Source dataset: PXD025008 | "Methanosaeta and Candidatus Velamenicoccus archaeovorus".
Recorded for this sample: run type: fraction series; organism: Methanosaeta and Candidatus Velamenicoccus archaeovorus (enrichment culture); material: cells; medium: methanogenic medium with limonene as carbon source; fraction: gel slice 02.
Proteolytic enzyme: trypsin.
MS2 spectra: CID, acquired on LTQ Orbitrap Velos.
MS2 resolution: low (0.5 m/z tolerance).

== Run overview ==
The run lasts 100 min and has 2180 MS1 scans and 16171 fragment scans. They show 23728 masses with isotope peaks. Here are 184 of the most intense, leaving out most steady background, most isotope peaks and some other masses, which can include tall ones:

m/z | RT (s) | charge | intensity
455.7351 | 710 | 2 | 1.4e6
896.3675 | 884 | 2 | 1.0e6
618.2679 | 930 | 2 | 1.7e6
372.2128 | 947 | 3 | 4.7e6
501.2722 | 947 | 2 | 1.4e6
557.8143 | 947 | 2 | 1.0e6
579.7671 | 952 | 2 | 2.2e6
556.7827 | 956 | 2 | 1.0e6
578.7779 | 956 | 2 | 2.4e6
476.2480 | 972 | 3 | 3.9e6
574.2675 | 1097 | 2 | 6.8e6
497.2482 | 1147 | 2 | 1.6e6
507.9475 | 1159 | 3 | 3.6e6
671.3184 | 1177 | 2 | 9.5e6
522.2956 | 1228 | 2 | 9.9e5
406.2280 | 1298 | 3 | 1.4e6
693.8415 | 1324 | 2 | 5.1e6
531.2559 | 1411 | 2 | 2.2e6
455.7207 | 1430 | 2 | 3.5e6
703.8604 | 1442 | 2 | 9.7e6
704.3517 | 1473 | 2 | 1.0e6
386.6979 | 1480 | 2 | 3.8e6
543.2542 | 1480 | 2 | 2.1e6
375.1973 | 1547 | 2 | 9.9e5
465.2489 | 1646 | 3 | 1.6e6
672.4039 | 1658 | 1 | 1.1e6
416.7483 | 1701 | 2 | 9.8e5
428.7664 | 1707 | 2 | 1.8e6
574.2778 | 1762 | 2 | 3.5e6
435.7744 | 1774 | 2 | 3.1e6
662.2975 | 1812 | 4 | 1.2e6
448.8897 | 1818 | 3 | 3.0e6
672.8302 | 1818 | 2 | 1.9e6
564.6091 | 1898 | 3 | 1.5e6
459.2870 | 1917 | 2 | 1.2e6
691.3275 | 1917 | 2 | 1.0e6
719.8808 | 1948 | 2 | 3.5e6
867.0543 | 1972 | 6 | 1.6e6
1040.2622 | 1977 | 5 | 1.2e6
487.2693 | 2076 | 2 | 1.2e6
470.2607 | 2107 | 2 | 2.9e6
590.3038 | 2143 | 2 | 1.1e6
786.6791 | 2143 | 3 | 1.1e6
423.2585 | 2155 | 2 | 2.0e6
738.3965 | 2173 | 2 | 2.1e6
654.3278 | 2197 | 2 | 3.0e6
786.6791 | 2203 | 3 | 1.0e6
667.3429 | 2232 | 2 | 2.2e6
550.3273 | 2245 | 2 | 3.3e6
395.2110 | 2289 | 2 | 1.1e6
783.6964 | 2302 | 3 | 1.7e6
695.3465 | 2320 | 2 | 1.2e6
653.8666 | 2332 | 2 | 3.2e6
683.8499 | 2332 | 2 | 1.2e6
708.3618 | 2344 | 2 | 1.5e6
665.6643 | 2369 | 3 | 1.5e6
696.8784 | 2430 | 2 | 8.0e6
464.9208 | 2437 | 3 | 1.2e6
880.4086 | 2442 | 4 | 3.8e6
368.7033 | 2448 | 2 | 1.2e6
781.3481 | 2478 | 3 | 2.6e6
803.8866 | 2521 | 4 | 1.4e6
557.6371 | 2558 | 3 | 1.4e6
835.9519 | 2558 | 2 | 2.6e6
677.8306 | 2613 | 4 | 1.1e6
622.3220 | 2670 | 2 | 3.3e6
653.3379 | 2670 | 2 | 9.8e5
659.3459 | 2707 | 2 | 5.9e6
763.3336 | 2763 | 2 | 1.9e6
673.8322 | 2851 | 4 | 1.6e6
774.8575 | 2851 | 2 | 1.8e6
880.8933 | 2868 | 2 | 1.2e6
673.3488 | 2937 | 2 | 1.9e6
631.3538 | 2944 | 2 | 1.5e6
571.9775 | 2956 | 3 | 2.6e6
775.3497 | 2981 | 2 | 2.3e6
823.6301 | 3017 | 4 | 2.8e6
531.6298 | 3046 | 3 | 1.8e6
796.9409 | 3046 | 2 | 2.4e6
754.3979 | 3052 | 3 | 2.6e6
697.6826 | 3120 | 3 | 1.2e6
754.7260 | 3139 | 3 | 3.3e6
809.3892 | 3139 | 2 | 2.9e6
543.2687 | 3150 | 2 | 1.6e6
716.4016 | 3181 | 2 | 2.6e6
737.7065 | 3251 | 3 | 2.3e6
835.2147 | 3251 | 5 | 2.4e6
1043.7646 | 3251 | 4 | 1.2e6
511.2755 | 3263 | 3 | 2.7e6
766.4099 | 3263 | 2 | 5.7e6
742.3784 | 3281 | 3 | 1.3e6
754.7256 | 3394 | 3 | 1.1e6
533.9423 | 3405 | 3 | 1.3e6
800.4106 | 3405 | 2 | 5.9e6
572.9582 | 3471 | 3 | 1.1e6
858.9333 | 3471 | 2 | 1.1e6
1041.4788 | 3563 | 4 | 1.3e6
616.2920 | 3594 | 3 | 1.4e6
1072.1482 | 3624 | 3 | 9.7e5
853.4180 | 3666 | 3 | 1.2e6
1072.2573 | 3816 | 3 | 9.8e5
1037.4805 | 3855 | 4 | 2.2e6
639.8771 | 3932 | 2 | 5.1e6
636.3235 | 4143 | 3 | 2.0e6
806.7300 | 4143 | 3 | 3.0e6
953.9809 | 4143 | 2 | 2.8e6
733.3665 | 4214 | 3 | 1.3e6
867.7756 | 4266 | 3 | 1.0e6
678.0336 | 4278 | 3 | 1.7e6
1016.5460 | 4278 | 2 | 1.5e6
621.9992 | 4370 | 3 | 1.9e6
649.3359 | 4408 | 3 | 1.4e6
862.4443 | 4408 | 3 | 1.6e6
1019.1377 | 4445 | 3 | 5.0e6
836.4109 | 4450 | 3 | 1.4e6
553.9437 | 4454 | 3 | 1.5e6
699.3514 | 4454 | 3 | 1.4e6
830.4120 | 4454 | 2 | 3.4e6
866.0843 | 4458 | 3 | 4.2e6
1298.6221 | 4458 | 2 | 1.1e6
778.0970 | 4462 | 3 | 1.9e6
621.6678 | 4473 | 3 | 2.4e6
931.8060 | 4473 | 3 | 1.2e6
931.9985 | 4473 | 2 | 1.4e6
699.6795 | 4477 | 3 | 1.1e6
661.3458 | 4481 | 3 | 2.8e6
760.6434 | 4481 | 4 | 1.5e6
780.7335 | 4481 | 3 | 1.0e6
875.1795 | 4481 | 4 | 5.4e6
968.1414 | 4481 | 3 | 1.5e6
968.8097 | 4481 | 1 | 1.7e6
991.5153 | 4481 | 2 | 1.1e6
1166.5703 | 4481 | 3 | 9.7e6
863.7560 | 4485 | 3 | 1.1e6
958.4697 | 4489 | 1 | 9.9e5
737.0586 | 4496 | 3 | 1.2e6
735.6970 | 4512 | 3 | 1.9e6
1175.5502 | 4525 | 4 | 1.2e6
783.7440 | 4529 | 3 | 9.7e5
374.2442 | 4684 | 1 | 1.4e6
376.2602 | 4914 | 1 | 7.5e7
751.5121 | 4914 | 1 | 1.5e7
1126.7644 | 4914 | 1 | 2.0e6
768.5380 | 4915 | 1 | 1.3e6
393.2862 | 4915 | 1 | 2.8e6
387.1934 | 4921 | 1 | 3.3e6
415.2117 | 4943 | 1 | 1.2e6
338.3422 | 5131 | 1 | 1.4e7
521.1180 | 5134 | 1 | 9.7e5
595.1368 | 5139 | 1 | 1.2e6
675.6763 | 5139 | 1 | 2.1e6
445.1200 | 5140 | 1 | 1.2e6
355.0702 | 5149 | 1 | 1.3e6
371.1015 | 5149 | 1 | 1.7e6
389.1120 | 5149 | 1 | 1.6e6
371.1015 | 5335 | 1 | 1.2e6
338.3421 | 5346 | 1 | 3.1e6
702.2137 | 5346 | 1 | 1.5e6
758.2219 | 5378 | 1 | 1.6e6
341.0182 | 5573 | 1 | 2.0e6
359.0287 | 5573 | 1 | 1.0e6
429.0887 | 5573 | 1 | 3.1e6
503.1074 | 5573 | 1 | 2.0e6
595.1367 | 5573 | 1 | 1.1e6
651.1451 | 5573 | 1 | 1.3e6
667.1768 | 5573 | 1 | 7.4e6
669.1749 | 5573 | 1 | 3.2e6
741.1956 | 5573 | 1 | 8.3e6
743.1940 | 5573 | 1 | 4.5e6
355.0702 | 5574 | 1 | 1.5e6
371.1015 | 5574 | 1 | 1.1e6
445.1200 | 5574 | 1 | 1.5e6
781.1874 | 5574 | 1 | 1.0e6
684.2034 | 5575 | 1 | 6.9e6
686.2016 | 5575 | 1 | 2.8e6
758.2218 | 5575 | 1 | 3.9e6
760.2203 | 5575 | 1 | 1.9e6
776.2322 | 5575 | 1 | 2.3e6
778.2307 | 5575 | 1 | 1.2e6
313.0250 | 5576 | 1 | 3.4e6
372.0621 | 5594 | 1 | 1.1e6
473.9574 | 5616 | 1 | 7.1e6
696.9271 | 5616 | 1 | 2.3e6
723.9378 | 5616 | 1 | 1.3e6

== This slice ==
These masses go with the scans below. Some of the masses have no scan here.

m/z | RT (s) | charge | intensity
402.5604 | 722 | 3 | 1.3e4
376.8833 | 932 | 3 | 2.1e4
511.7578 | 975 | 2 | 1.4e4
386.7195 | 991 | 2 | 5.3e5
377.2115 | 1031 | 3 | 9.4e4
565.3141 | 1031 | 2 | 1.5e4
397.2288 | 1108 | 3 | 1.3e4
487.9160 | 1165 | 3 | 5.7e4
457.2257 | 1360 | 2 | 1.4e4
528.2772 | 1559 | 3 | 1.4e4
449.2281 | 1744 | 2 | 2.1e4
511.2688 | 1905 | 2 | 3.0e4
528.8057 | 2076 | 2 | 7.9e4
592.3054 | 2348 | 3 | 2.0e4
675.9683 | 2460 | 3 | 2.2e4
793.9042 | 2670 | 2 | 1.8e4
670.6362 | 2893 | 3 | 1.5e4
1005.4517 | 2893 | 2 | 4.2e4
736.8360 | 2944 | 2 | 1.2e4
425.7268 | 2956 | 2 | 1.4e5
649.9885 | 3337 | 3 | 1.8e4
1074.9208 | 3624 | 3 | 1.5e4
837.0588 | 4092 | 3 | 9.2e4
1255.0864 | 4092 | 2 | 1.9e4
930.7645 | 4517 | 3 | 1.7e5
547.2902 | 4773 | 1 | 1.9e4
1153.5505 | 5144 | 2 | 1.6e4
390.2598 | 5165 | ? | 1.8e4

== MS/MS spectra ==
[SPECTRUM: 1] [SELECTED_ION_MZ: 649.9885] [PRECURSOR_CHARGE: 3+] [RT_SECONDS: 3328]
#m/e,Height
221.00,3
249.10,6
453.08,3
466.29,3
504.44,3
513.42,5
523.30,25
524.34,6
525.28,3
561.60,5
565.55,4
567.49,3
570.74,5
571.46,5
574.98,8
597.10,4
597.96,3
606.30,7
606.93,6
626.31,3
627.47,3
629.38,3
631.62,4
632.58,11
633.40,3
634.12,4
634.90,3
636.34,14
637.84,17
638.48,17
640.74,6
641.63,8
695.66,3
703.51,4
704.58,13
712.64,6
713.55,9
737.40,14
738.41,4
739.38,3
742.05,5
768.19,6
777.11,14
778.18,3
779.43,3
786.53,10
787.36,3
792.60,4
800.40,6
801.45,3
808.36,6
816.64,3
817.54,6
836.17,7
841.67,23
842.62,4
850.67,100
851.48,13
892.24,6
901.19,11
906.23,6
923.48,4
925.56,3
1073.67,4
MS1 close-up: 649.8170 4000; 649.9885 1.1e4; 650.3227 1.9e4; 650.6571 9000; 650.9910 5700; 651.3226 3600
Top candidate: FTFEKFPGADATLGTSMK, 99%
Assignments: {"850.67": "y16++", "523.30": "y5", "737.40": "y7", "636.34": "y6", "777.11": "y15++", "704.58": "b13-H2O++", "901.19": "y17++", "713.55": "b13++", "574.98": "y12++", "606.30": "b11++", "800.40": "b6", "249.10": "b2", "524.34": "y5 isotope", "808.36": "y8", "742.05": "b14++", "570.74": "b10++", "513.42": "b9++", "923.48": "y9", "738.41": "y7 isotope", "466.29": "y4", "801.45": "b6 isotope"}

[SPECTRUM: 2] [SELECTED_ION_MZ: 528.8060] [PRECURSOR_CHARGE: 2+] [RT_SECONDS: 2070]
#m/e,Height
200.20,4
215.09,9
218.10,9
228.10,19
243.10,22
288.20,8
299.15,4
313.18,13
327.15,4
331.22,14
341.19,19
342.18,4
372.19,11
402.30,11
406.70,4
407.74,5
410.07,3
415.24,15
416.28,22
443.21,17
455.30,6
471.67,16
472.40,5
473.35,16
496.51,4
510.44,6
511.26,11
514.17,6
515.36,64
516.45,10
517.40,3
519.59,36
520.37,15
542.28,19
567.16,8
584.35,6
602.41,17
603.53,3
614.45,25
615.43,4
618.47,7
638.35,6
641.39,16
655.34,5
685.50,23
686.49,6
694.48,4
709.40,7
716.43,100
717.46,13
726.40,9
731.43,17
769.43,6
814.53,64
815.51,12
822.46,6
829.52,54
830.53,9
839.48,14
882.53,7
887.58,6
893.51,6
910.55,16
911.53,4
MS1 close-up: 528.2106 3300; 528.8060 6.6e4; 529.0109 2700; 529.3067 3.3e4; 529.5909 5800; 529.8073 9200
Top candidate: GGIINEAALAK, 99%
Assignments: {"716.43": "y7", "829.52": "y8", "519.59": "precursor-H2O++", "341.19": "b4", "228.10": "b3", "602.41": "y6", "910.55": "b10", "473.35": "y5", "415.24": "y8++", "839.48": "b9", "331.22": "y3", "313.18": "a4 or y3-H2O", "717.46": "y7 isotope", "402.30": "y4", "726.40": "b8", "830.53": "y8 isotope", "218.10": "y2", "709.40": "b8-NH3", "882.53": "a10", "638.35": "b7-NH3", "822.46": "b9-NH3", "893.51": "b10-NH3", "455.30": "b5", "655.34": "b7", "911.53": "b10 isotope", "603.53": "y6 isotope"}

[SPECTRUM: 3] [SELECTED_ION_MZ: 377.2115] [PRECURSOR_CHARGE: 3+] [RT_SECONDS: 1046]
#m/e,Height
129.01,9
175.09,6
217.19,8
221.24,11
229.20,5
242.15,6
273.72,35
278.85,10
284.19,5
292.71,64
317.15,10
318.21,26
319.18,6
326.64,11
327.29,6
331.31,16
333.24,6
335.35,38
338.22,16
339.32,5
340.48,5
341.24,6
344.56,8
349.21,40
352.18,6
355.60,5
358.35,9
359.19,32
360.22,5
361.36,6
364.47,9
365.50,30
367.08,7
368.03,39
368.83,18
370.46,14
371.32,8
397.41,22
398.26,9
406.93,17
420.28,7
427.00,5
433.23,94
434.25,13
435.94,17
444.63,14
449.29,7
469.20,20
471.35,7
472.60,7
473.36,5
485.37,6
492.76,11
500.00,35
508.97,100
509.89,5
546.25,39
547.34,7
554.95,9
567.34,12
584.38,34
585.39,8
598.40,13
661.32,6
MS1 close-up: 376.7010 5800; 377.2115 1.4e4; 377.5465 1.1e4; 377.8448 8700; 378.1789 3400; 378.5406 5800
Top candidate: IKQVDLN[Deamidated]GNK, 95%
Assignments: {"508.97": "y9++", "433.23": "y4", "292.71": "b5++", "349.21": "b6++", "546.25": "y5", "273.72": "y5++", "584.38": "b5", "318.21": "y3", "469.20": "b4", "406.93": "b7++", "331.31": "y6++", "444.63": "y8++", "434.25": "y4 isotope", "567.34": "b5-NH3", "492.76": "b9++", "585.39": "b5 isotope", "547.34": "y5 isotope", "242.15": "b2", "661.32": "y6"}

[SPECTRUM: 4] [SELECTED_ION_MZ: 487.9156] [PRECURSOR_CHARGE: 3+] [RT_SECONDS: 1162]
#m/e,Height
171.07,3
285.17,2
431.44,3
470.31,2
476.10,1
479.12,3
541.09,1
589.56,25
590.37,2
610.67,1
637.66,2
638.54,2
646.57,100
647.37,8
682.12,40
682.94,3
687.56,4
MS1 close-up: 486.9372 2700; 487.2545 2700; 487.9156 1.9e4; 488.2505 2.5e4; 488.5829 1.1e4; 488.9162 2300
Top candidate: not identified

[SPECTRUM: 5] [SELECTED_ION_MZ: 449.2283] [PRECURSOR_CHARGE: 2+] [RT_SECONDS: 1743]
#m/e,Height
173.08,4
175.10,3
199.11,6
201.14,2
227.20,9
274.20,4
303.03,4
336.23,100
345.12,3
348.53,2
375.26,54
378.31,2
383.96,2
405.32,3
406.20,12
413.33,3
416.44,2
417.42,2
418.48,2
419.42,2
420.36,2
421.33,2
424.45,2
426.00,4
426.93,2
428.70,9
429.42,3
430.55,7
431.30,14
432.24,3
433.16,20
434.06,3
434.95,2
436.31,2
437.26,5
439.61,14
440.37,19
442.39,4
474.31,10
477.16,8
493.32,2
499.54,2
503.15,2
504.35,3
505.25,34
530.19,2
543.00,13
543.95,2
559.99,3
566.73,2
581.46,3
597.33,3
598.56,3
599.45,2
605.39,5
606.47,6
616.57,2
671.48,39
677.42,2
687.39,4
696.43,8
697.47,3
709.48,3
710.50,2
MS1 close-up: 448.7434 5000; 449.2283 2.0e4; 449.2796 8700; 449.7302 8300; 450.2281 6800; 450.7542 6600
Top candidate: EYMVTVR, 70%
Assignments: {"375.26": "y3", "505.25": "b4-H2O", "440.37": "precursor-H2O++", "406.20": "b3-H2O", "474.31": "y4", "605.39": "y5", "274.20": "y2", "175.10": "y1"}

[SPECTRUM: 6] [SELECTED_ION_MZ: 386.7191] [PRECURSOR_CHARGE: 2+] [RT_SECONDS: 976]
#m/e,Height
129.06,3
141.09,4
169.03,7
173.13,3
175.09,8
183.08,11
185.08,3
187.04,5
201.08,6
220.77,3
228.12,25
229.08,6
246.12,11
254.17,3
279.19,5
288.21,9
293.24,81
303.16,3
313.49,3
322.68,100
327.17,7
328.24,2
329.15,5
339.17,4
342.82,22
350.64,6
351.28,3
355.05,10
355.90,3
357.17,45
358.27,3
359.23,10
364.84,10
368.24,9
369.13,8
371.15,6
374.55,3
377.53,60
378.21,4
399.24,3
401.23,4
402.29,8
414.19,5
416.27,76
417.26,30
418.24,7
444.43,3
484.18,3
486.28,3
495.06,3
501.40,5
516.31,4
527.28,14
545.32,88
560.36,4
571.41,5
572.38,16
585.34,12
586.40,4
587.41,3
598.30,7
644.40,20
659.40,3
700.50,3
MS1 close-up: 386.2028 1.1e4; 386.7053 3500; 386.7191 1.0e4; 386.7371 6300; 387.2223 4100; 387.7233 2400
Top candidate: GAVEGIAR, 90%
Assignments: {"322.68": "y6++", "545.32": "y5", "416.27": "y4", "377.53": "precursor-H2O++", "357.17": "b4", "417.26": "y4 isotope", "228.12": "b3", "644.40": "y6", "527.28": "b6", "246.12": "y2", "359.23": "y3", "175.09": "y1", "598.30": "b7", "414.19": "b5", "339.17": "b4-H2O", "399.24": "y4-NH3", "129.06": "b2"}

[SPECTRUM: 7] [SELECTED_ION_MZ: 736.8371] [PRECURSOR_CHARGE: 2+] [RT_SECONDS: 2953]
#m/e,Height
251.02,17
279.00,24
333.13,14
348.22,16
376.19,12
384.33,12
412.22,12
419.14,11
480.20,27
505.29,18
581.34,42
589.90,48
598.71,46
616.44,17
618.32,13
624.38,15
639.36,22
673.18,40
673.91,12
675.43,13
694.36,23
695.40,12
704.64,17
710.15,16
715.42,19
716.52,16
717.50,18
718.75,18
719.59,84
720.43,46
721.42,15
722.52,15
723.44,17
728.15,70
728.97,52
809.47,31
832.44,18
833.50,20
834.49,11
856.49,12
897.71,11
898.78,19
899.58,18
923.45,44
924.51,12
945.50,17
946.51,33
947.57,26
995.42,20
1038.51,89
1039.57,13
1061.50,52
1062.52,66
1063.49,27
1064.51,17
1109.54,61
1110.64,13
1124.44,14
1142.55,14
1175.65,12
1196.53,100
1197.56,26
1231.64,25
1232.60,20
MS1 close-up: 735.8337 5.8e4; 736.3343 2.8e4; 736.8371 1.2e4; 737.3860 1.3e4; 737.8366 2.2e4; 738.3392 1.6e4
Top candidate: none found

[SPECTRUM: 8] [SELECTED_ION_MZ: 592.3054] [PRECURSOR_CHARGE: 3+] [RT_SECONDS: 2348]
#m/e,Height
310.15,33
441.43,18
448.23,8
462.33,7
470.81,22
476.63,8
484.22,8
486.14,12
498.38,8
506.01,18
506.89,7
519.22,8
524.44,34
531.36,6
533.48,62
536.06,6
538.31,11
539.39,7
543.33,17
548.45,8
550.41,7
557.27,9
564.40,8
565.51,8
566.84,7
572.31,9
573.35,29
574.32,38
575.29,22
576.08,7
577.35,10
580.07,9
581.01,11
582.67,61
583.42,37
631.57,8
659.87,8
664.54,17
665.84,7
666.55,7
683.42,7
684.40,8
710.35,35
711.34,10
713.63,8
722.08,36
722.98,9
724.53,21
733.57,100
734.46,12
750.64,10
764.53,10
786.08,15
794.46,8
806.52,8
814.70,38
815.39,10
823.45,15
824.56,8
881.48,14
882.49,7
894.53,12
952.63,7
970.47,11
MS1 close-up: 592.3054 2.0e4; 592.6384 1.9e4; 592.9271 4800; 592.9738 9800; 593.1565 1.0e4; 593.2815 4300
Top candidate: FGKDFDLASQKVEYK, 99%
Assignments: {"733.57": "b13++", "533.48": "y9++", "814.70": "y14++", "722.08": "y12++", "710.35": "b6", "524.44": "y13+++ or y9-H2O++", "310.15": "y2", "724.53": "b13-H2O++", "441.43": "y7++", "664.54": "y11++", "823.45": "b7", "786.08": "y13++", "881.48": "y7", "894.53": "b8", "538.31": "y4", "815.39": "b14++", "577.35": "b5-H2O", "711.34": "b6 isotope", "794.46": "y6", "824.56": "b7 isotope", "448.23": "b4", "659.87": "b12-H2O++", "952.63": "y8", "666.55": "y5", "882.49": "y7 isotope"}

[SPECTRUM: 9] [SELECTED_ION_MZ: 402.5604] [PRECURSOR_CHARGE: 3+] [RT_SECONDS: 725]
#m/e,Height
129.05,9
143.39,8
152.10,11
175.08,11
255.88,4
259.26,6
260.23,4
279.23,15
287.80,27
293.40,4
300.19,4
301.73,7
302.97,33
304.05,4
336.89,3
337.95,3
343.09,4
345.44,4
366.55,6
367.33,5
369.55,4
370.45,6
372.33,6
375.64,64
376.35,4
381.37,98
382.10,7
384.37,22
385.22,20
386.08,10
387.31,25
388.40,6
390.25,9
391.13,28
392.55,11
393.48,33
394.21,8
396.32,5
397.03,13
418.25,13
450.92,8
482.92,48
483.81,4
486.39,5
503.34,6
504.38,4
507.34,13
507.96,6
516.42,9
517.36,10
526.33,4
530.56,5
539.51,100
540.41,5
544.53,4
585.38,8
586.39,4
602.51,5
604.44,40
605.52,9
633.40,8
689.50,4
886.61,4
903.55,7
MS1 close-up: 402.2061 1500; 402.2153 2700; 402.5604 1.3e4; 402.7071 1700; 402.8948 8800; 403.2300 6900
Top candidate: KLGM[Oxidation]GVSVDKR, 99%
Assignments: {"539.51": "y10++", "482.92": "y9++", "604.44": "y5", "302.97": "y5++", "507.34": "b10-H2O++", "418.25": "y3", "152.10": "y2++", "175.08": "y1", "517.36": "y4", "605.52": "y5 isotope", "516.42": "b10++", "301.73": "b6++", "903.55": "b9", "259.26": "y4++", "503.34": "b5", "689.50": "b7"}

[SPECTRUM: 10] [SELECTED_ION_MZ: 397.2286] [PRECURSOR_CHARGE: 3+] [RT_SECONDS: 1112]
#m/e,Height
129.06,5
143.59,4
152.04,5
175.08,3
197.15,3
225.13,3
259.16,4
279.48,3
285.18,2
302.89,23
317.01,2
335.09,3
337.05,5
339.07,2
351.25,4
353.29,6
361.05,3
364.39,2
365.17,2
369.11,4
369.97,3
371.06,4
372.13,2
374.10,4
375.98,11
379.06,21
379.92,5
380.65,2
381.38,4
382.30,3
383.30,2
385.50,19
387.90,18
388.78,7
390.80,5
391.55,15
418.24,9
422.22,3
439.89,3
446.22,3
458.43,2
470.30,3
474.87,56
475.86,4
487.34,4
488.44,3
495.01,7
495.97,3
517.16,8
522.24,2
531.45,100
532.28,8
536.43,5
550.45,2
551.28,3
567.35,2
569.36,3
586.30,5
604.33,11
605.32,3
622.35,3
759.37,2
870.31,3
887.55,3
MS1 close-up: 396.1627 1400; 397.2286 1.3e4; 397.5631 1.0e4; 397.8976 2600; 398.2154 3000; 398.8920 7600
Against scan 9, the neutral mass is about 16.00 Da lighter. Shared peaks include that scan's y1, y3, y4, y5 and y5++. Moved by the same mass, divided by the ion's charge: that scan's b5 to 487.34, b9 to 887.55, y9++ to 474.87, y10++ to 531.45.
Top candidate: KLGMGVSVDKR, 99%
Assignments: {"531.45": "y10++", "474.87": "y9++", "302.89": "y5++", "391.55": "precursor-H2O+++", "604.33": "y5", "418.24": "y3", "517.16": "y4", "586.30": "b6", "487.34": "b5", "225.13": "b2-NH3", "605.32": "y5 isotope", "175.08": "y1", "887.55": "b9", "446.22": "y8++", "380.65": "y7++"}

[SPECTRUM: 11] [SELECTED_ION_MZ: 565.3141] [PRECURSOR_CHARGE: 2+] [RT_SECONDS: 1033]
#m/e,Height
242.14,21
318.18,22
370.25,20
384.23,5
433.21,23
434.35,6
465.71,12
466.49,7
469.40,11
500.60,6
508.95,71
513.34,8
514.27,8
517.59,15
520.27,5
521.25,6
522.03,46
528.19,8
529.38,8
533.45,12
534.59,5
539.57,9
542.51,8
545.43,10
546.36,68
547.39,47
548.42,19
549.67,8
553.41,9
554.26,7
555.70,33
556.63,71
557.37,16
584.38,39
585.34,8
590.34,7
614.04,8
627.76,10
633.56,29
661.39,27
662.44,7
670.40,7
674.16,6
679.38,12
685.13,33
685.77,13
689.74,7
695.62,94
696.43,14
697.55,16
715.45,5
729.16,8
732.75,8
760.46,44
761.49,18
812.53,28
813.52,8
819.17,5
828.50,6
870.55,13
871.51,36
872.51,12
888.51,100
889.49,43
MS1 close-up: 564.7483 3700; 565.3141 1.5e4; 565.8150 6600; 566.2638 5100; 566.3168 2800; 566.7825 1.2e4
Same neutral mass as scan 3, at another charge and at about the same time. The peaks in common include that scan's b2, b4, b5, y3, y4, y5, y6 and y9++.
Top candidate: IKQVDLN[Deamidated]GNK, 98%
Assignments: {"888.51": "y8", "556.63": "precursor-H2O++", "508.95": "y9++", "546.36": "y5", "760.46": "y7", "889.49": "y8 isotope", "584.38": "b5", "812.53": "b7", "661.39": "y6", "433.21": "y4", "318.18": "y3", "242.14": "b2", "370.25": "b3", "761.49": "y7 isotope", "697.55": "b6", "469.40": "b4", "585.34": "b5 isotope", "813.52": "b7 isotope", "662.44": "y6 isotope", "434.35": "y4 isotope"}

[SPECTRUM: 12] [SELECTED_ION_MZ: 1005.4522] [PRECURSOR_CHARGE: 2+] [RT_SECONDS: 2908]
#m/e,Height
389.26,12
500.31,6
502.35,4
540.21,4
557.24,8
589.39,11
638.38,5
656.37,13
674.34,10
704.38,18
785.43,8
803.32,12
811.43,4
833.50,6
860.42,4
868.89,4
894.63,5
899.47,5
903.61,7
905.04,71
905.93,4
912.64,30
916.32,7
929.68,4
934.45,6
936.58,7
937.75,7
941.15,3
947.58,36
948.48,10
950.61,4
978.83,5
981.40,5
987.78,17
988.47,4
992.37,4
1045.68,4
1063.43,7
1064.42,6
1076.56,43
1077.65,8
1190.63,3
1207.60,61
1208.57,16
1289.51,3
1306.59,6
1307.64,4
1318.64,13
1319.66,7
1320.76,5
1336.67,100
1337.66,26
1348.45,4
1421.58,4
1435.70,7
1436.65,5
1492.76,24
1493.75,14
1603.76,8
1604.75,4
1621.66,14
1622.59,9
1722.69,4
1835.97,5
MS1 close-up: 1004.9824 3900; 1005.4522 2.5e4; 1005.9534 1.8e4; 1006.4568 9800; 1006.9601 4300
Top candidate: SVSDEGVEMENEDSLTLR, 99%
Assignments: {"1336.67": "y11", "1207.60": "y10", "1076.56": "y9", "947.58": "y8", "912.64": "y16++", "1337.66": "y11 isotope", "1492.76": "y13", "704.38": "y6", "1208.57": "y10 isotope", "1621.66": "b15", "1493.75": "y13 isotope", "656.37": "b7-H2O", "1318.64": "y11-H2O", "389.26": "y3 or b4", "803.32": "b8", "589.39": "y5", "948.48": "y8 isotope", "674.34": "b7", "1622.59": "b15 isotope", "785.43": "b8-H2O", "1603.76": "y14-H2O or b15-H2O", "1077.65": "y9 isotope", "557.24": "b6-H2O", "1435.70": "y12", "1063.43": "b10", "916.32": "b9-H2O", "1306.59": "b12", "934.45": "b9", "500.31": "b5-H2O", "833.50": "y7", "1064.42": "b10 isotope", "1835.97": "b17", "1436.65": "y12 isotope", "868.89": "y15++", "811.43": "y14++", "1421.58": "b13", "502.35": "y4", "1307.64": "b12 isotope", "1722.69": "b16", "1289.51": "b12-NH3", "1190.63": "y10-NH3"}

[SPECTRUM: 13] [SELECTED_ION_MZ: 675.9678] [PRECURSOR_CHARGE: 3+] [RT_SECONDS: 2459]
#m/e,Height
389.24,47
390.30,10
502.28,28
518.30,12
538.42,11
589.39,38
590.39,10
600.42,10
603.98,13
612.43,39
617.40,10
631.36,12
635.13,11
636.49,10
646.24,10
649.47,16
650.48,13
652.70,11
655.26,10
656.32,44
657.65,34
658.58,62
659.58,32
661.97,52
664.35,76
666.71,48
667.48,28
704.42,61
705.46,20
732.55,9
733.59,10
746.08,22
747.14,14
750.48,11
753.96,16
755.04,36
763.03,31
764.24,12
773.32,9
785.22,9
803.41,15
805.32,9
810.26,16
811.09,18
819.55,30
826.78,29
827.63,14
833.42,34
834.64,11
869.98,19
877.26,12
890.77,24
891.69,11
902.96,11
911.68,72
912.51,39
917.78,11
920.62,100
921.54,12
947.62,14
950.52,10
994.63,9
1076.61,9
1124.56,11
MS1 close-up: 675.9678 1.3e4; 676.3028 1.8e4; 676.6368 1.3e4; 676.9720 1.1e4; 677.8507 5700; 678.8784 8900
Against scan 12, the neutral mass is about 15.99 Da heavier. Shared peaks include that scan's b8, y4, y5, y6, y7, y8 and y9. Moved by the same mass, divided by the ion's charge: that scan's y16++ to 920.62.
Top candidate: SVSDEGVEM[Oxidation]ENEDSLTLR, 99%
Assignments: {"920.62": "y16++", "704.42": "y6", "661.97": "b12++", "389.24": "y3", "656.32": "b7-H2O", "612.43": "y10++", "589.39": "y5", "755.04": "y13++", "833.42": "y7", "763.03": "b14++", "819.55": "y14++ or b15++", "502.28": "y4", "705.46": "y6 isotope", "869.98": "b16++", "753.96": "b14-H2O++", "803.41": "b8", "947.62": "y8", "518.30": "b5", "590.39": "y5 isotope", "390.30": "y3 isotope", "1076.61": "y9"}

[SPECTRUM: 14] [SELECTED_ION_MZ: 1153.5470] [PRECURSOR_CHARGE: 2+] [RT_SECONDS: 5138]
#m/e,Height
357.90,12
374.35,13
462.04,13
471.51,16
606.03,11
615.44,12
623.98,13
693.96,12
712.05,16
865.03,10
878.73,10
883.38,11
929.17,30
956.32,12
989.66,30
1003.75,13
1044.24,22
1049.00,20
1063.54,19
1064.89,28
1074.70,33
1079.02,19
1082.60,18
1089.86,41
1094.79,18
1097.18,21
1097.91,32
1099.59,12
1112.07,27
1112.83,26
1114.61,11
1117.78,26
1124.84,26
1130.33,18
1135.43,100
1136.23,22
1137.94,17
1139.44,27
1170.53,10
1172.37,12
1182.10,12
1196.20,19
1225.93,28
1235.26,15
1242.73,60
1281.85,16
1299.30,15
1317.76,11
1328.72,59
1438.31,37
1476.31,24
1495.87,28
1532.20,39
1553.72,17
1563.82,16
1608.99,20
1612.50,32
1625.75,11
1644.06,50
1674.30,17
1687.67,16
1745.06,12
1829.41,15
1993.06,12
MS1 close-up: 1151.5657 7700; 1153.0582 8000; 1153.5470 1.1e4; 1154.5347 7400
Top candidate: not identified

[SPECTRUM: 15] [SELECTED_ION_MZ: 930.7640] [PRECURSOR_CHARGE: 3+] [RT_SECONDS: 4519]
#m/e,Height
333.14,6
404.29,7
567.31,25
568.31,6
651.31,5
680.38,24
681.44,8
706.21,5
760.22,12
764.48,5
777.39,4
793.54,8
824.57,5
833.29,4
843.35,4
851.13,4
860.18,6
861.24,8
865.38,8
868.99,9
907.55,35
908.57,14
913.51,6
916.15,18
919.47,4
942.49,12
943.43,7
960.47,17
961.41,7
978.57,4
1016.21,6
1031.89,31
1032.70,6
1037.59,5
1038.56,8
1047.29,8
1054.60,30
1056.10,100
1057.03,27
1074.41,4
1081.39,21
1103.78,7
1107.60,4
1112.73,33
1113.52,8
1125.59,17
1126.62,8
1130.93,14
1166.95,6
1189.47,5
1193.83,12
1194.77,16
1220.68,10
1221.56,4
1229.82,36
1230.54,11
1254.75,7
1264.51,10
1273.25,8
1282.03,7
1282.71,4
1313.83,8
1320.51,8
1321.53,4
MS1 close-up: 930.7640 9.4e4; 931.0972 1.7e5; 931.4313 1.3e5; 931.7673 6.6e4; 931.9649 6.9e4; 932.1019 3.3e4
Top candidate: VSNQDDTTVNDMSEEAFNIIYASVK, 99%
Assignments: {"1056.10": "b19++", "1229.82": "b22++", "907.55": "y8", "1112.73": "b20++", "1054.60": "y9", "567.31": "y5", "680.38": "y6", "916.15": "y16++", "960.47": "b9", "1125.59": "y10", "908.57": "y8 isotope", "1193.83": "b21++", "760.22": "b7", "942.49": "b17++ or b9-H2O", "1220.68": "b22-H2O++", "1264.51": "b23-H2O++ or b23-NH3++", "868.99": "b16++", "793.54": "y7", "1313.83": "b24-H2O++", "681.44": "y6 isotope", "1320.51": "b12", "1273.25": "b23++", "1126.62": "y10 isotope", "861.24": "b8", "404.29": "y4", "1254.75": "y11", "961.41": "b9 isotope", "333.14": "y3", "1016.21": "y18++", "568.31": "y5 isotope", "1189.47": "b11", "1037.59": "y9-NH3", "1074.41": "b10", "1107.60": "y10-H2O", "843.35": "b8-H2O", "1321.53": "b12 isotope"}

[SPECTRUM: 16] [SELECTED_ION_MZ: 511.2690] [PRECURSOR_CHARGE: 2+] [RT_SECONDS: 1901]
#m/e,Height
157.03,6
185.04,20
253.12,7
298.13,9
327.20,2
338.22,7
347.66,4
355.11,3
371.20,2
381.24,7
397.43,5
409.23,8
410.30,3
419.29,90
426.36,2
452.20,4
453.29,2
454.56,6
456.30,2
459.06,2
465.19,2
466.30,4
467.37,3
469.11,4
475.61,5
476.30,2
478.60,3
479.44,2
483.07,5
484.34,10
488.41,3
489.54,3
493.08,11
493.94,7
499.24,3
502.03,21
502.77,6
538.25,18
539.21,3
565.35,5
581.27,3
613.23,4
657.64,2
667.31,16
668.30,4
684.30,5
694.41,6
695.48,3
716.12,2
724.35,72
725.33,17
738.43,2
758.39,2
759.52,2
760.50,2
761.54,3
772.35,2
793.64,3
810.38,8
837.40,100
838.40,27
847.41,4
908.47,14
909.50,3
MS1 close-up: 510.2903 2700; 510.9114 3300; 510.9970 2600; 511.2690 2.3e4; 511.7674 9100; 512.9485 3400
Top candidate: IALGEEAYR, 99%
Assignments: {"837.40": "y7", "419.29": "y7++", "724.35": "y6", "838.40": "y7 isotope", "502.03": "precursor-H2O++", "185.04": "b2", "538.25": "y4", "725.33": "y6 isotope", "667.31": "y5", "908.47": "y8", "484.34": "b5", "298.13": "b3", "409.23": "y3", "338.22": "y2", "684.30": "b7", "847.41": "b8", "668.30": "y5 isotope", "466.30": "b5-H2O", "613.23": "b6", "539.21": "y4 isotope", "410.30": "y3 isotope", "909.50": "y8 isotope", "456.30": "a5"}

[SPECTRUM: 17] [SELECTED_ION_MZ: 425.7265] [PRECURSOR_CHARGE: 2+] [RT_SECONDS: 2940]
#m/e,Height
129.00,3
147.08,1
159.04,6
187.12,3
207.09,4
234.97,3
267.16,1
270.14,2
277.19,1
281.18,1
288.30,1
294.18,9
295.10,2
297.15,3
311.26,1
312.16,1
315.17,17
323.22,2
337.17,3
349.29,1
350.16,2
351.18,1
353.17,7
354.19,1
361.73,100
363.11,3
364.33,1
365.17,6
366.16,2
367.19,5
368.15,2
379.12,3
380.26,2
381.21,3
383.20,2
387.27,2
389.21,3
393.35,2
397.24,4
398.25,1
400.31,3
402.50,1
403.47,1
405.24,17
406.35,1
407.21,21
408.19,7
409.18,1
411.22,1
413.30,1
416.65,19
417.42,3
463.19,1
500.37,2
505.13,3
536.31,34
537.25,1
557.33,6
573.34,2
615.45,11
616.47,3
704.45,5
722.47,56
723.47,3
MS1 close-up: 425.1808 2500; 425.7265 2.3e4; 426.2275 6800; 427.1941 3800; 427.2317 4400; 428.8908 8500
Top candidate: GAWLEFK, 75%
Assignments: {"361.73": "y5++", "722.47": "y5", "536.31": "y4", "416.65": "precursor-H2O++", "315.17": "b3", "405.24": "y3-H2O", "294.18": "y2", "159.04": "immonium W", "557.33": "b5", "397.24": "y6++", "297.15": "b3-H2O", "129.00": "b2", "400.31": "a4", "723.47": "y5 isotope", "406.35": "y3-H2O isotope", "537.25": "y4 isotope"}

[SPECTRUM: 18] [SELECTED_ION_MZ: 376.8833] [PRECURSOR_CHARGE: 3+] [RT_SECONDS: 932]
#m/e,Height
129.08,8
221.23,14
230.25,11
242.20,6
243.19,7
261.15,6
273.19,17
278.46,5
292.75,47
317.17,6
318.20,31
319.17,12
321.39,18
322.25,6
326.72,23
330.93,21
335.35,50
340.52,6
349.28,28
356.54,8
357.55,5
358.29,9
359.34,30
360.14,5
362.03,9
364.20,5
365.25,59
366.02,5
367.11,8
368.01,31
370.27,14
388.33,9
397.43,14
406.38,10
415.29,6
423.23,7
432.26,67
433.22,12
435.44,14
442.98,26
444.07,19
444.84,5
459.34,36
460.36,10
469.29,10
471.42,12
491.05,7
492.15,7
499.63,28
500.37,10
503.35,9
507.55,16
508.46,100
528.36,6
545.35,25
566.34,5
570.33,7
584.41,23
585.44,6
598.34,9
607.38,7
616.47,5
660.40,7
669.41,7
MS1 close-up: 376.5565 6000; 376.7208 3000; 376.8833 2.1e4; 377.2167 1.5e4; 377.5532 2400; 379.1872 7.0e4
Relative to scan 3, the neutral mass is about 0.98 Da lighter. Recurring here: that scan's b2, b4, b5, b5++, b6++, y3 and y6++.
Top candidate: IKQVDLNGNK, 99%
Assignments: {"508.46": "y9++", "432.26": "y4", "292.75": "b5++", "318.20": "y3", "349.28": "b6++", "545.35": "y5", "584.41": "b5", "330.93": "y6++", "273.19": "y5++", "397.43": "b7-H2O++", "370.27": "b3", "433.22": "y4 isotope", "406.38": "b7++", "469.29": "b4", "660.40": "y6", "243.19": "y2-H2O", "528.36": "y5-NH3", "585.44": "b5 isotope", "261.15": "y2", "242.20": "b2", "566.34": "b5-H2O"}

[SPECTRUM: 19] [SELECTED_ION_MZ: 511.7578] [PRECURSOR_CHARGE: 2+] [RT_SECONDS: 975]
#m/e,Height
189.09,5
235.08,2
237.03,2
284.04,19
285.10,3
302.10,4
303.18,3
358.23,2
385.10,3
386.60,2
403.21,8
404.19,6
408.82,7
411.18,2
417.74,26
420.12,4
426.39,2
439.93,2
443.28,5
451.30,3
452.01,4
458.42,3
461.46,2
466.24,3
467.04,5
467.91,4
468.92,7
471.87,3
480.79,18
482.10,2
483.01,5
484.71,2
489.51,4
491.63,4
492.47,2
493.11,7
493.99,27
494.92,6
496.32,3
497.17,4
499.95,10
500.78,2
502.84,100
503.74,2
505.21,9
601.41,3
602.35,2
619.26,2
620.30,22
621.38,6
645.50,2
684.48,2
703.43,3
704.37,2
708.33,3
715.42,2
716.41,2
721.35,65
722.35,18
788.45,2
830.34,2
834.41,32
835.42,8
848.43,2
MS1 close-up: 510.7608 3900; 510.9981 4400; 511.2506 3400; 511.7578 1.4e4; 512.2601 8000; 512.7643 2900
Top candidate: TSITDTTQR, 99%
Assignments: {"502.84": "precursor-H2O++", "721.35": "y6", "834.41": "y7", "417.74": "y7++", "620.30": "y5", "284.04": "b3-H2O", "722.35": "y6 isotope", "505.21": "y4", "403.21": "b4", "835.42": "y7 isotope", "404.19": "y3", "621.38": "y5 isotope", "189.09": "b2", "385.10": "b4-H2O", "303.18": "y2", "848.43": "b8", "830.34": "b8-H2O", "619.26": "b6"}

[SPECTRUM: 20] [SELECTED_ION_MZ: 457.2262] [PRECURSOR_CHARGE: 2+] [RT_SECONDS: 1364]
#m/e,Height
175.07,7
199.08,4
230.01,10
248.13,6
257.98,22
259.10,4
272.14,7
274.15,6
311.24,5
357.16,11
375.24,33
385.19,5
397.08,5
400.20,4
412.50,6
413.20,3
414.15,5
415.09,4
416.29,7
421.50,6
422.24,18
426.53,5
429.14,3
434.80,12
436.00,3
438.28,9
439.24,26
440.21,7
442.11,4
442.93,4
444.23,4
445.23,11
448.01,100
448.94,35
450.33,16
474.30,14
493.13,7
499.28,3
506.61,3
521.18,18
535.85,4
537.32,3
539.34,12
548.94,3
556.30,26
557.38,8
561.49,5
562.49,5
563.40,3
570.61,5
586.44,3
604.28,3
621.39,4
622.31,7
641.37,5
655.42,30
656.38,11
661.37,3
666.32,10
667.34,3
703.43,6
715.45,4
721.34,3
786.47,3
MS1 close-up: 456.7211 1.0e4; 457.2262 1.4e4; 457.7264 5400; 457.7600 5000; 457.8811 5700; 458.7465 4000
Top candidate: EYM[Oxidation]VTVR, 85%
Assignments: {"448.01": "precursor-H2O++", "375.24": "y3", "422.24": "b3-H2O", "521.18": "b4-H2O", "474.30": "y4", "539.34": "b4", "357.16": "y3-H2O", "175.07": "y1", "622.31": "b5-H2O", "274.15": "y2", "621.39": "y5", "721.34": "b6-H2O", "604.28": "y5-NH3"}

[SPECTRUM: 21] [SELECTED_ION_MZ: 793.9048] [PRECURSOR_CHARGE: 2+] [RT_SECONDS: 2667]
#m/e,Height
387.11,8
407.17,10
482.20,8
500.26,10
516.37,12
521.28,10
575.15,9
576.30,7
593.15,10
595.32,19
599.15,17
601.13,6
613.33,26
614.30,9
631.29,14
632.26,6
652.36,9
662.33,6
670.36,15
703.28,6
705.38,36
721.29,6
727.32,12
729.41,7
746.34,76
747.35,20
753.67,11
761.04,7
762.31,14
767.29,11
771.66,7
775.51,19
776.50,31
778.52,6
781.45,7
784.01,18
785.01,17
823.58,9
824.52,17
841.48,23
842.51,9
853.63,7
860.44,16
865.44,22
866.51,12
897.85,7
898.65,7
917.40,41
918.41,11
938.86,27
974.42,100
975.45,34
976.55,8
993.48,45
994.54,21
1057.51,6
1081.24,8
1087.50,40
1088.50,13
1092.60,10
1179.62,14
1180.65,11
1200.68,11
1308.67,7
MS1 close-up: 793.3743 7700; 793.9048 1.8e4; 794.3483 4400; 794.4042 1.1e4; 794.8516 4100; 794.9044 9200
Top candidate: GTDILLGGNPQNMTR, 99%
Assignments: {"974.42": "y9", "746.34": "y6", "917.40": "y8", "1087.50": "y10", "975.45": "y9 isotope", "613.33": "b6", "841.48": "b9", "747.35": "y6 isotope", "595.32": "b6-H2O", "860.44": "y7", "670.36": "b7", "631.29": "y5-H2O", "1088.50": "y10 isotope", "727.32": "b8", "918.41": "y8 isotope", "1200.68": "y11", "521.28": "y4", "407.17": "y3", "500.26": "b5", "842.51": "b9 isotope", "614.30": "b6 isotope", "652.36": "b7-H2O", "387.11": "b4", "482.20": "b5-H2O", "729.41": "y6-NH3"}

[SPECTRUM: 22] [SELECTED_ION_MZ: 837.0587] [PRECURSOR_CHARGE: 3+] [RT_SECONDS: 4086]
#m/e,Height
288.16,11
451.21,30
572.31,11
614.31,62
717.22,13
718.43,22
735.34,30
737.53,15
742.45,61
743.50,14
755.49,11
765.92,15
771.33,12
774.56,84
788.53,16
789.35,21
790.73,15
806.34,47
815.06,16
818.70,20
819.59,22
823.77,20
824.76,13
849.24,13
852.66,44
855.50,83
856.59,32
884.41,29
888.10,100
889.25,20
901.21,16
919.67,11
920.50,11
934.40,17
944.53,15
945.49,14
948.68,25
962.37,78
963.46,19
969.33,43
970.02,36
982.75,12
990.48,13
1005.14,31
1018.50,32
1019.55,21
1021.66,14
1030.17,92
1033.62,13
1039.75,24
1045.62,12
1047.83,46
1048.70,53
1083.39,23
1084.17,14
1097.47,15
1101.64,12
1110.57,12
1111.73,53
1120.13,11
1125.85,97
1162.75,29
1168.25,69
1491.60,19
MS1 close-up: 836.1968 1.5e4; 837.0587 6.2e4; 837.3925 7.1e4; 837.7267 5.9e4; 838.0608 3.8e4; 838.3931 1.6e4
Top candidate: NADLSAYAGVNDGDQYLQYYIR, 99%
Assignments: {"888.10": "y15++", "1030.17": "b19++", "774.56": "y12++", "855.50": "y6", "962.37": "b10", "1168.25": "b21++", "614.31": "y4", "742.45": "y5", "1048.70": "y18++", "1111.73": "b20++", "806.34": "b8", "852.66": "y14++", "969.33": "y16++", "856.59": "y6 isotope", "1018.50": "y7", "1005.14": "y17++", "451.21": "y3", "735.34": "b7", "1162.75": "y20++", "884.41": "b17++", "948.68": "b18++", "1019.55": "y7 isotope", "789.35": "b8-NH3", "823.77": "y13++", "963.46": "b10 isotope", "1491.60": "b15", "934.40": "a10", "815.06": "y13-H2O++", "737.53": "b15-H2O++", "944.53": "b10-H2O", "743.50": "y5 isotope", "717.22": "y11++ or b7-H2O", "572.31": "b6", "288.16": "y2"}

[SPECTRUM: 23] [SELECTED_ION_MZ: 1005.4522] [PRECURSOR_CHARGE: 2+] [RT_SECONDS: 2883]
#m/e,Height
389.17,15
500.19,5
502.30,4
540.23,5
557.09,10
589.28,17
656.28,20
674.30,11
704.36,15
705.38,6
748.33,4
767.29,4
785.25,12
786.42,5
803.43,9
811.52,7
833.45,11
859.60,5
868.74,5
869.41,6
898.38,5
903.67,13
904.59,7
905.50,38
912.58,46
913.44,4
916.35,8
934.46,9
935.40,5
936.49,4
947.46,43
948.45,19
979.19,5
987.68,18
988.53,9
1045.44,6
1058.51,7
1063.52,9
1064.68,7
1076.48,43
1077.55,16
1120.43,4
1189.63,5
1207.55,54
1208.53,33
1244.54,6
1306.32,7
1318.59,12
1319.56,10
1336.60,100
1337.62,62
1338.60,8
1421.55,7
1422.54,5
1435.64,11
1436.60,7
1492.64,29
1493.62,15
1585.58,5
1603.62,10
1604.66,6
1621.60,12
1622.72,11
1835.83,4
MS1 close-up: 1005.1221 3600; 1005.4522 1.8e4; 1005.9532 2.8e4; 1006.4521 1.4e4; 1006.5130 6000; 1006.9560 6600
Same precursor as scan 12 and at about the same time. Shared peaks include scan 12's y8, y9, y10, y11, y12, y13, y14++ and y16++.
Top candidate: SVSDEGVEMENEDSLTLR, 99%
Assignments: {"1336.60": "y11", "1337.62": "y11 isotope", "1207.55": "y10", "912.58": "y16++", "1076.48": "y9", "947.46": "y8", "1208.53": "y10 isotope", "1492.64": "y13", "656.28": "b7-H2O", "948.45": "y8 isotope", "589.28": "y5", "1077.55": "y9 isotope", "704.36": "y6", "1493.62": "y13 isotope", "389.17": "b4 or y3", "1621.60": "b15", "1318.59": "y11-H2O", "785.25": "b8-H2O", "833.45": "y7", "1435.64": "y12", "1622.72": "b15 isotope", "674.30": "b7", "1603.62": "b15-H2O", "557.09": "b6-H2O", "803.43": "b8", "934.46": "b9", "1063.52": "b10", "916.35": "b9-H2O", "1436.60": "y12 isotope", "1421.55": "b13", "811.52": "y14++", "1064.68": "b10 isotope", "1058.51": "y9-H2O", "1045.44": "b10-H2O", "705.38": "y6 isotope", "500.19": "b5-H2O", "786.42": "b8-H2O isotope", "1189.63": "y10-H2O", "1422.54": "b13 isotope", "935.40": "b9 isotope", "1835.83": "b17", "502.30": "y4"}

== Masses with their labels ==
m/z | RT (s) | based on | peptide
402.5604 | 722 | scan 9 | KLGM[Oxidation]GVSVDKR
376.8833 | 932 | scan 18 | IKQVDLNGNK
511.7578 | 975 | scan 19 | TSITDTTQR
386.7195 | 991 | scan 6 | GAVEGIAR
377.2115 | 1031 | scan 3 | IKQVDLN[Deamidated]GNK
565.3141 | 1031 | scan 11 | IKQVDLN[Deamidated]GNK
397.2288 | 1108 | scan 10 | KLGMGVSVDKR
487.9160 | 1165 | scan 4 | unknown
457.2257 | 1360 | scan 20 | EYM[Oxidation]VTVR
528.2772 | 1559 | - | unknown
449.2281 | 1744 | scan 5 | EYMVTVR (uncertain)
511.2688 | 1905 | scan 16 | IALGEEAYR
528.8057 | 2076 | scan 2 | GGIINEAALAK
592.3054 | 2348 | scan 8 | FGKDFDLASQKVEYK
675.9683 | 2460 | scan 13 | SVSDEGVEM[Oxidation]ENEDSLTLR
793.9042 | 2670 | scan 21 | GTDILLGGNPQNMTR
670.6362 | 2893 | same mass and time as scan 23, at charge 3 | SVSDEGVEMENEDSLTLR
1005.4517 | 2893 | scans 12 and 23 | SVSDEGVEMENEDSLTLR
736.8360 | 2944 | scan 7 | unknown
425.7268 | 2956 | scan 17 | GAWLEFK (uncertain)
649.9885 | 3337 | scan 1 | FTFEKFPGADATLGTSMK
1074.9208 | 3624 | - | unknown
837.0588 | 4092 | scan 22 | NADLSAYAGVNDGDQYLQYYIR
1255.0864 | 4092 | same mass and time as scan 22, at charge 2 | NADLSAYAGVNDGDQYLQYYIR
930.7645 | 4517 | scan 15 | VSNQDDTTVNDMSEEAFNIIYASVK
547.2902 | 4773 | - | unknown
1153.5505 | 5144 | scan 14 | unknown
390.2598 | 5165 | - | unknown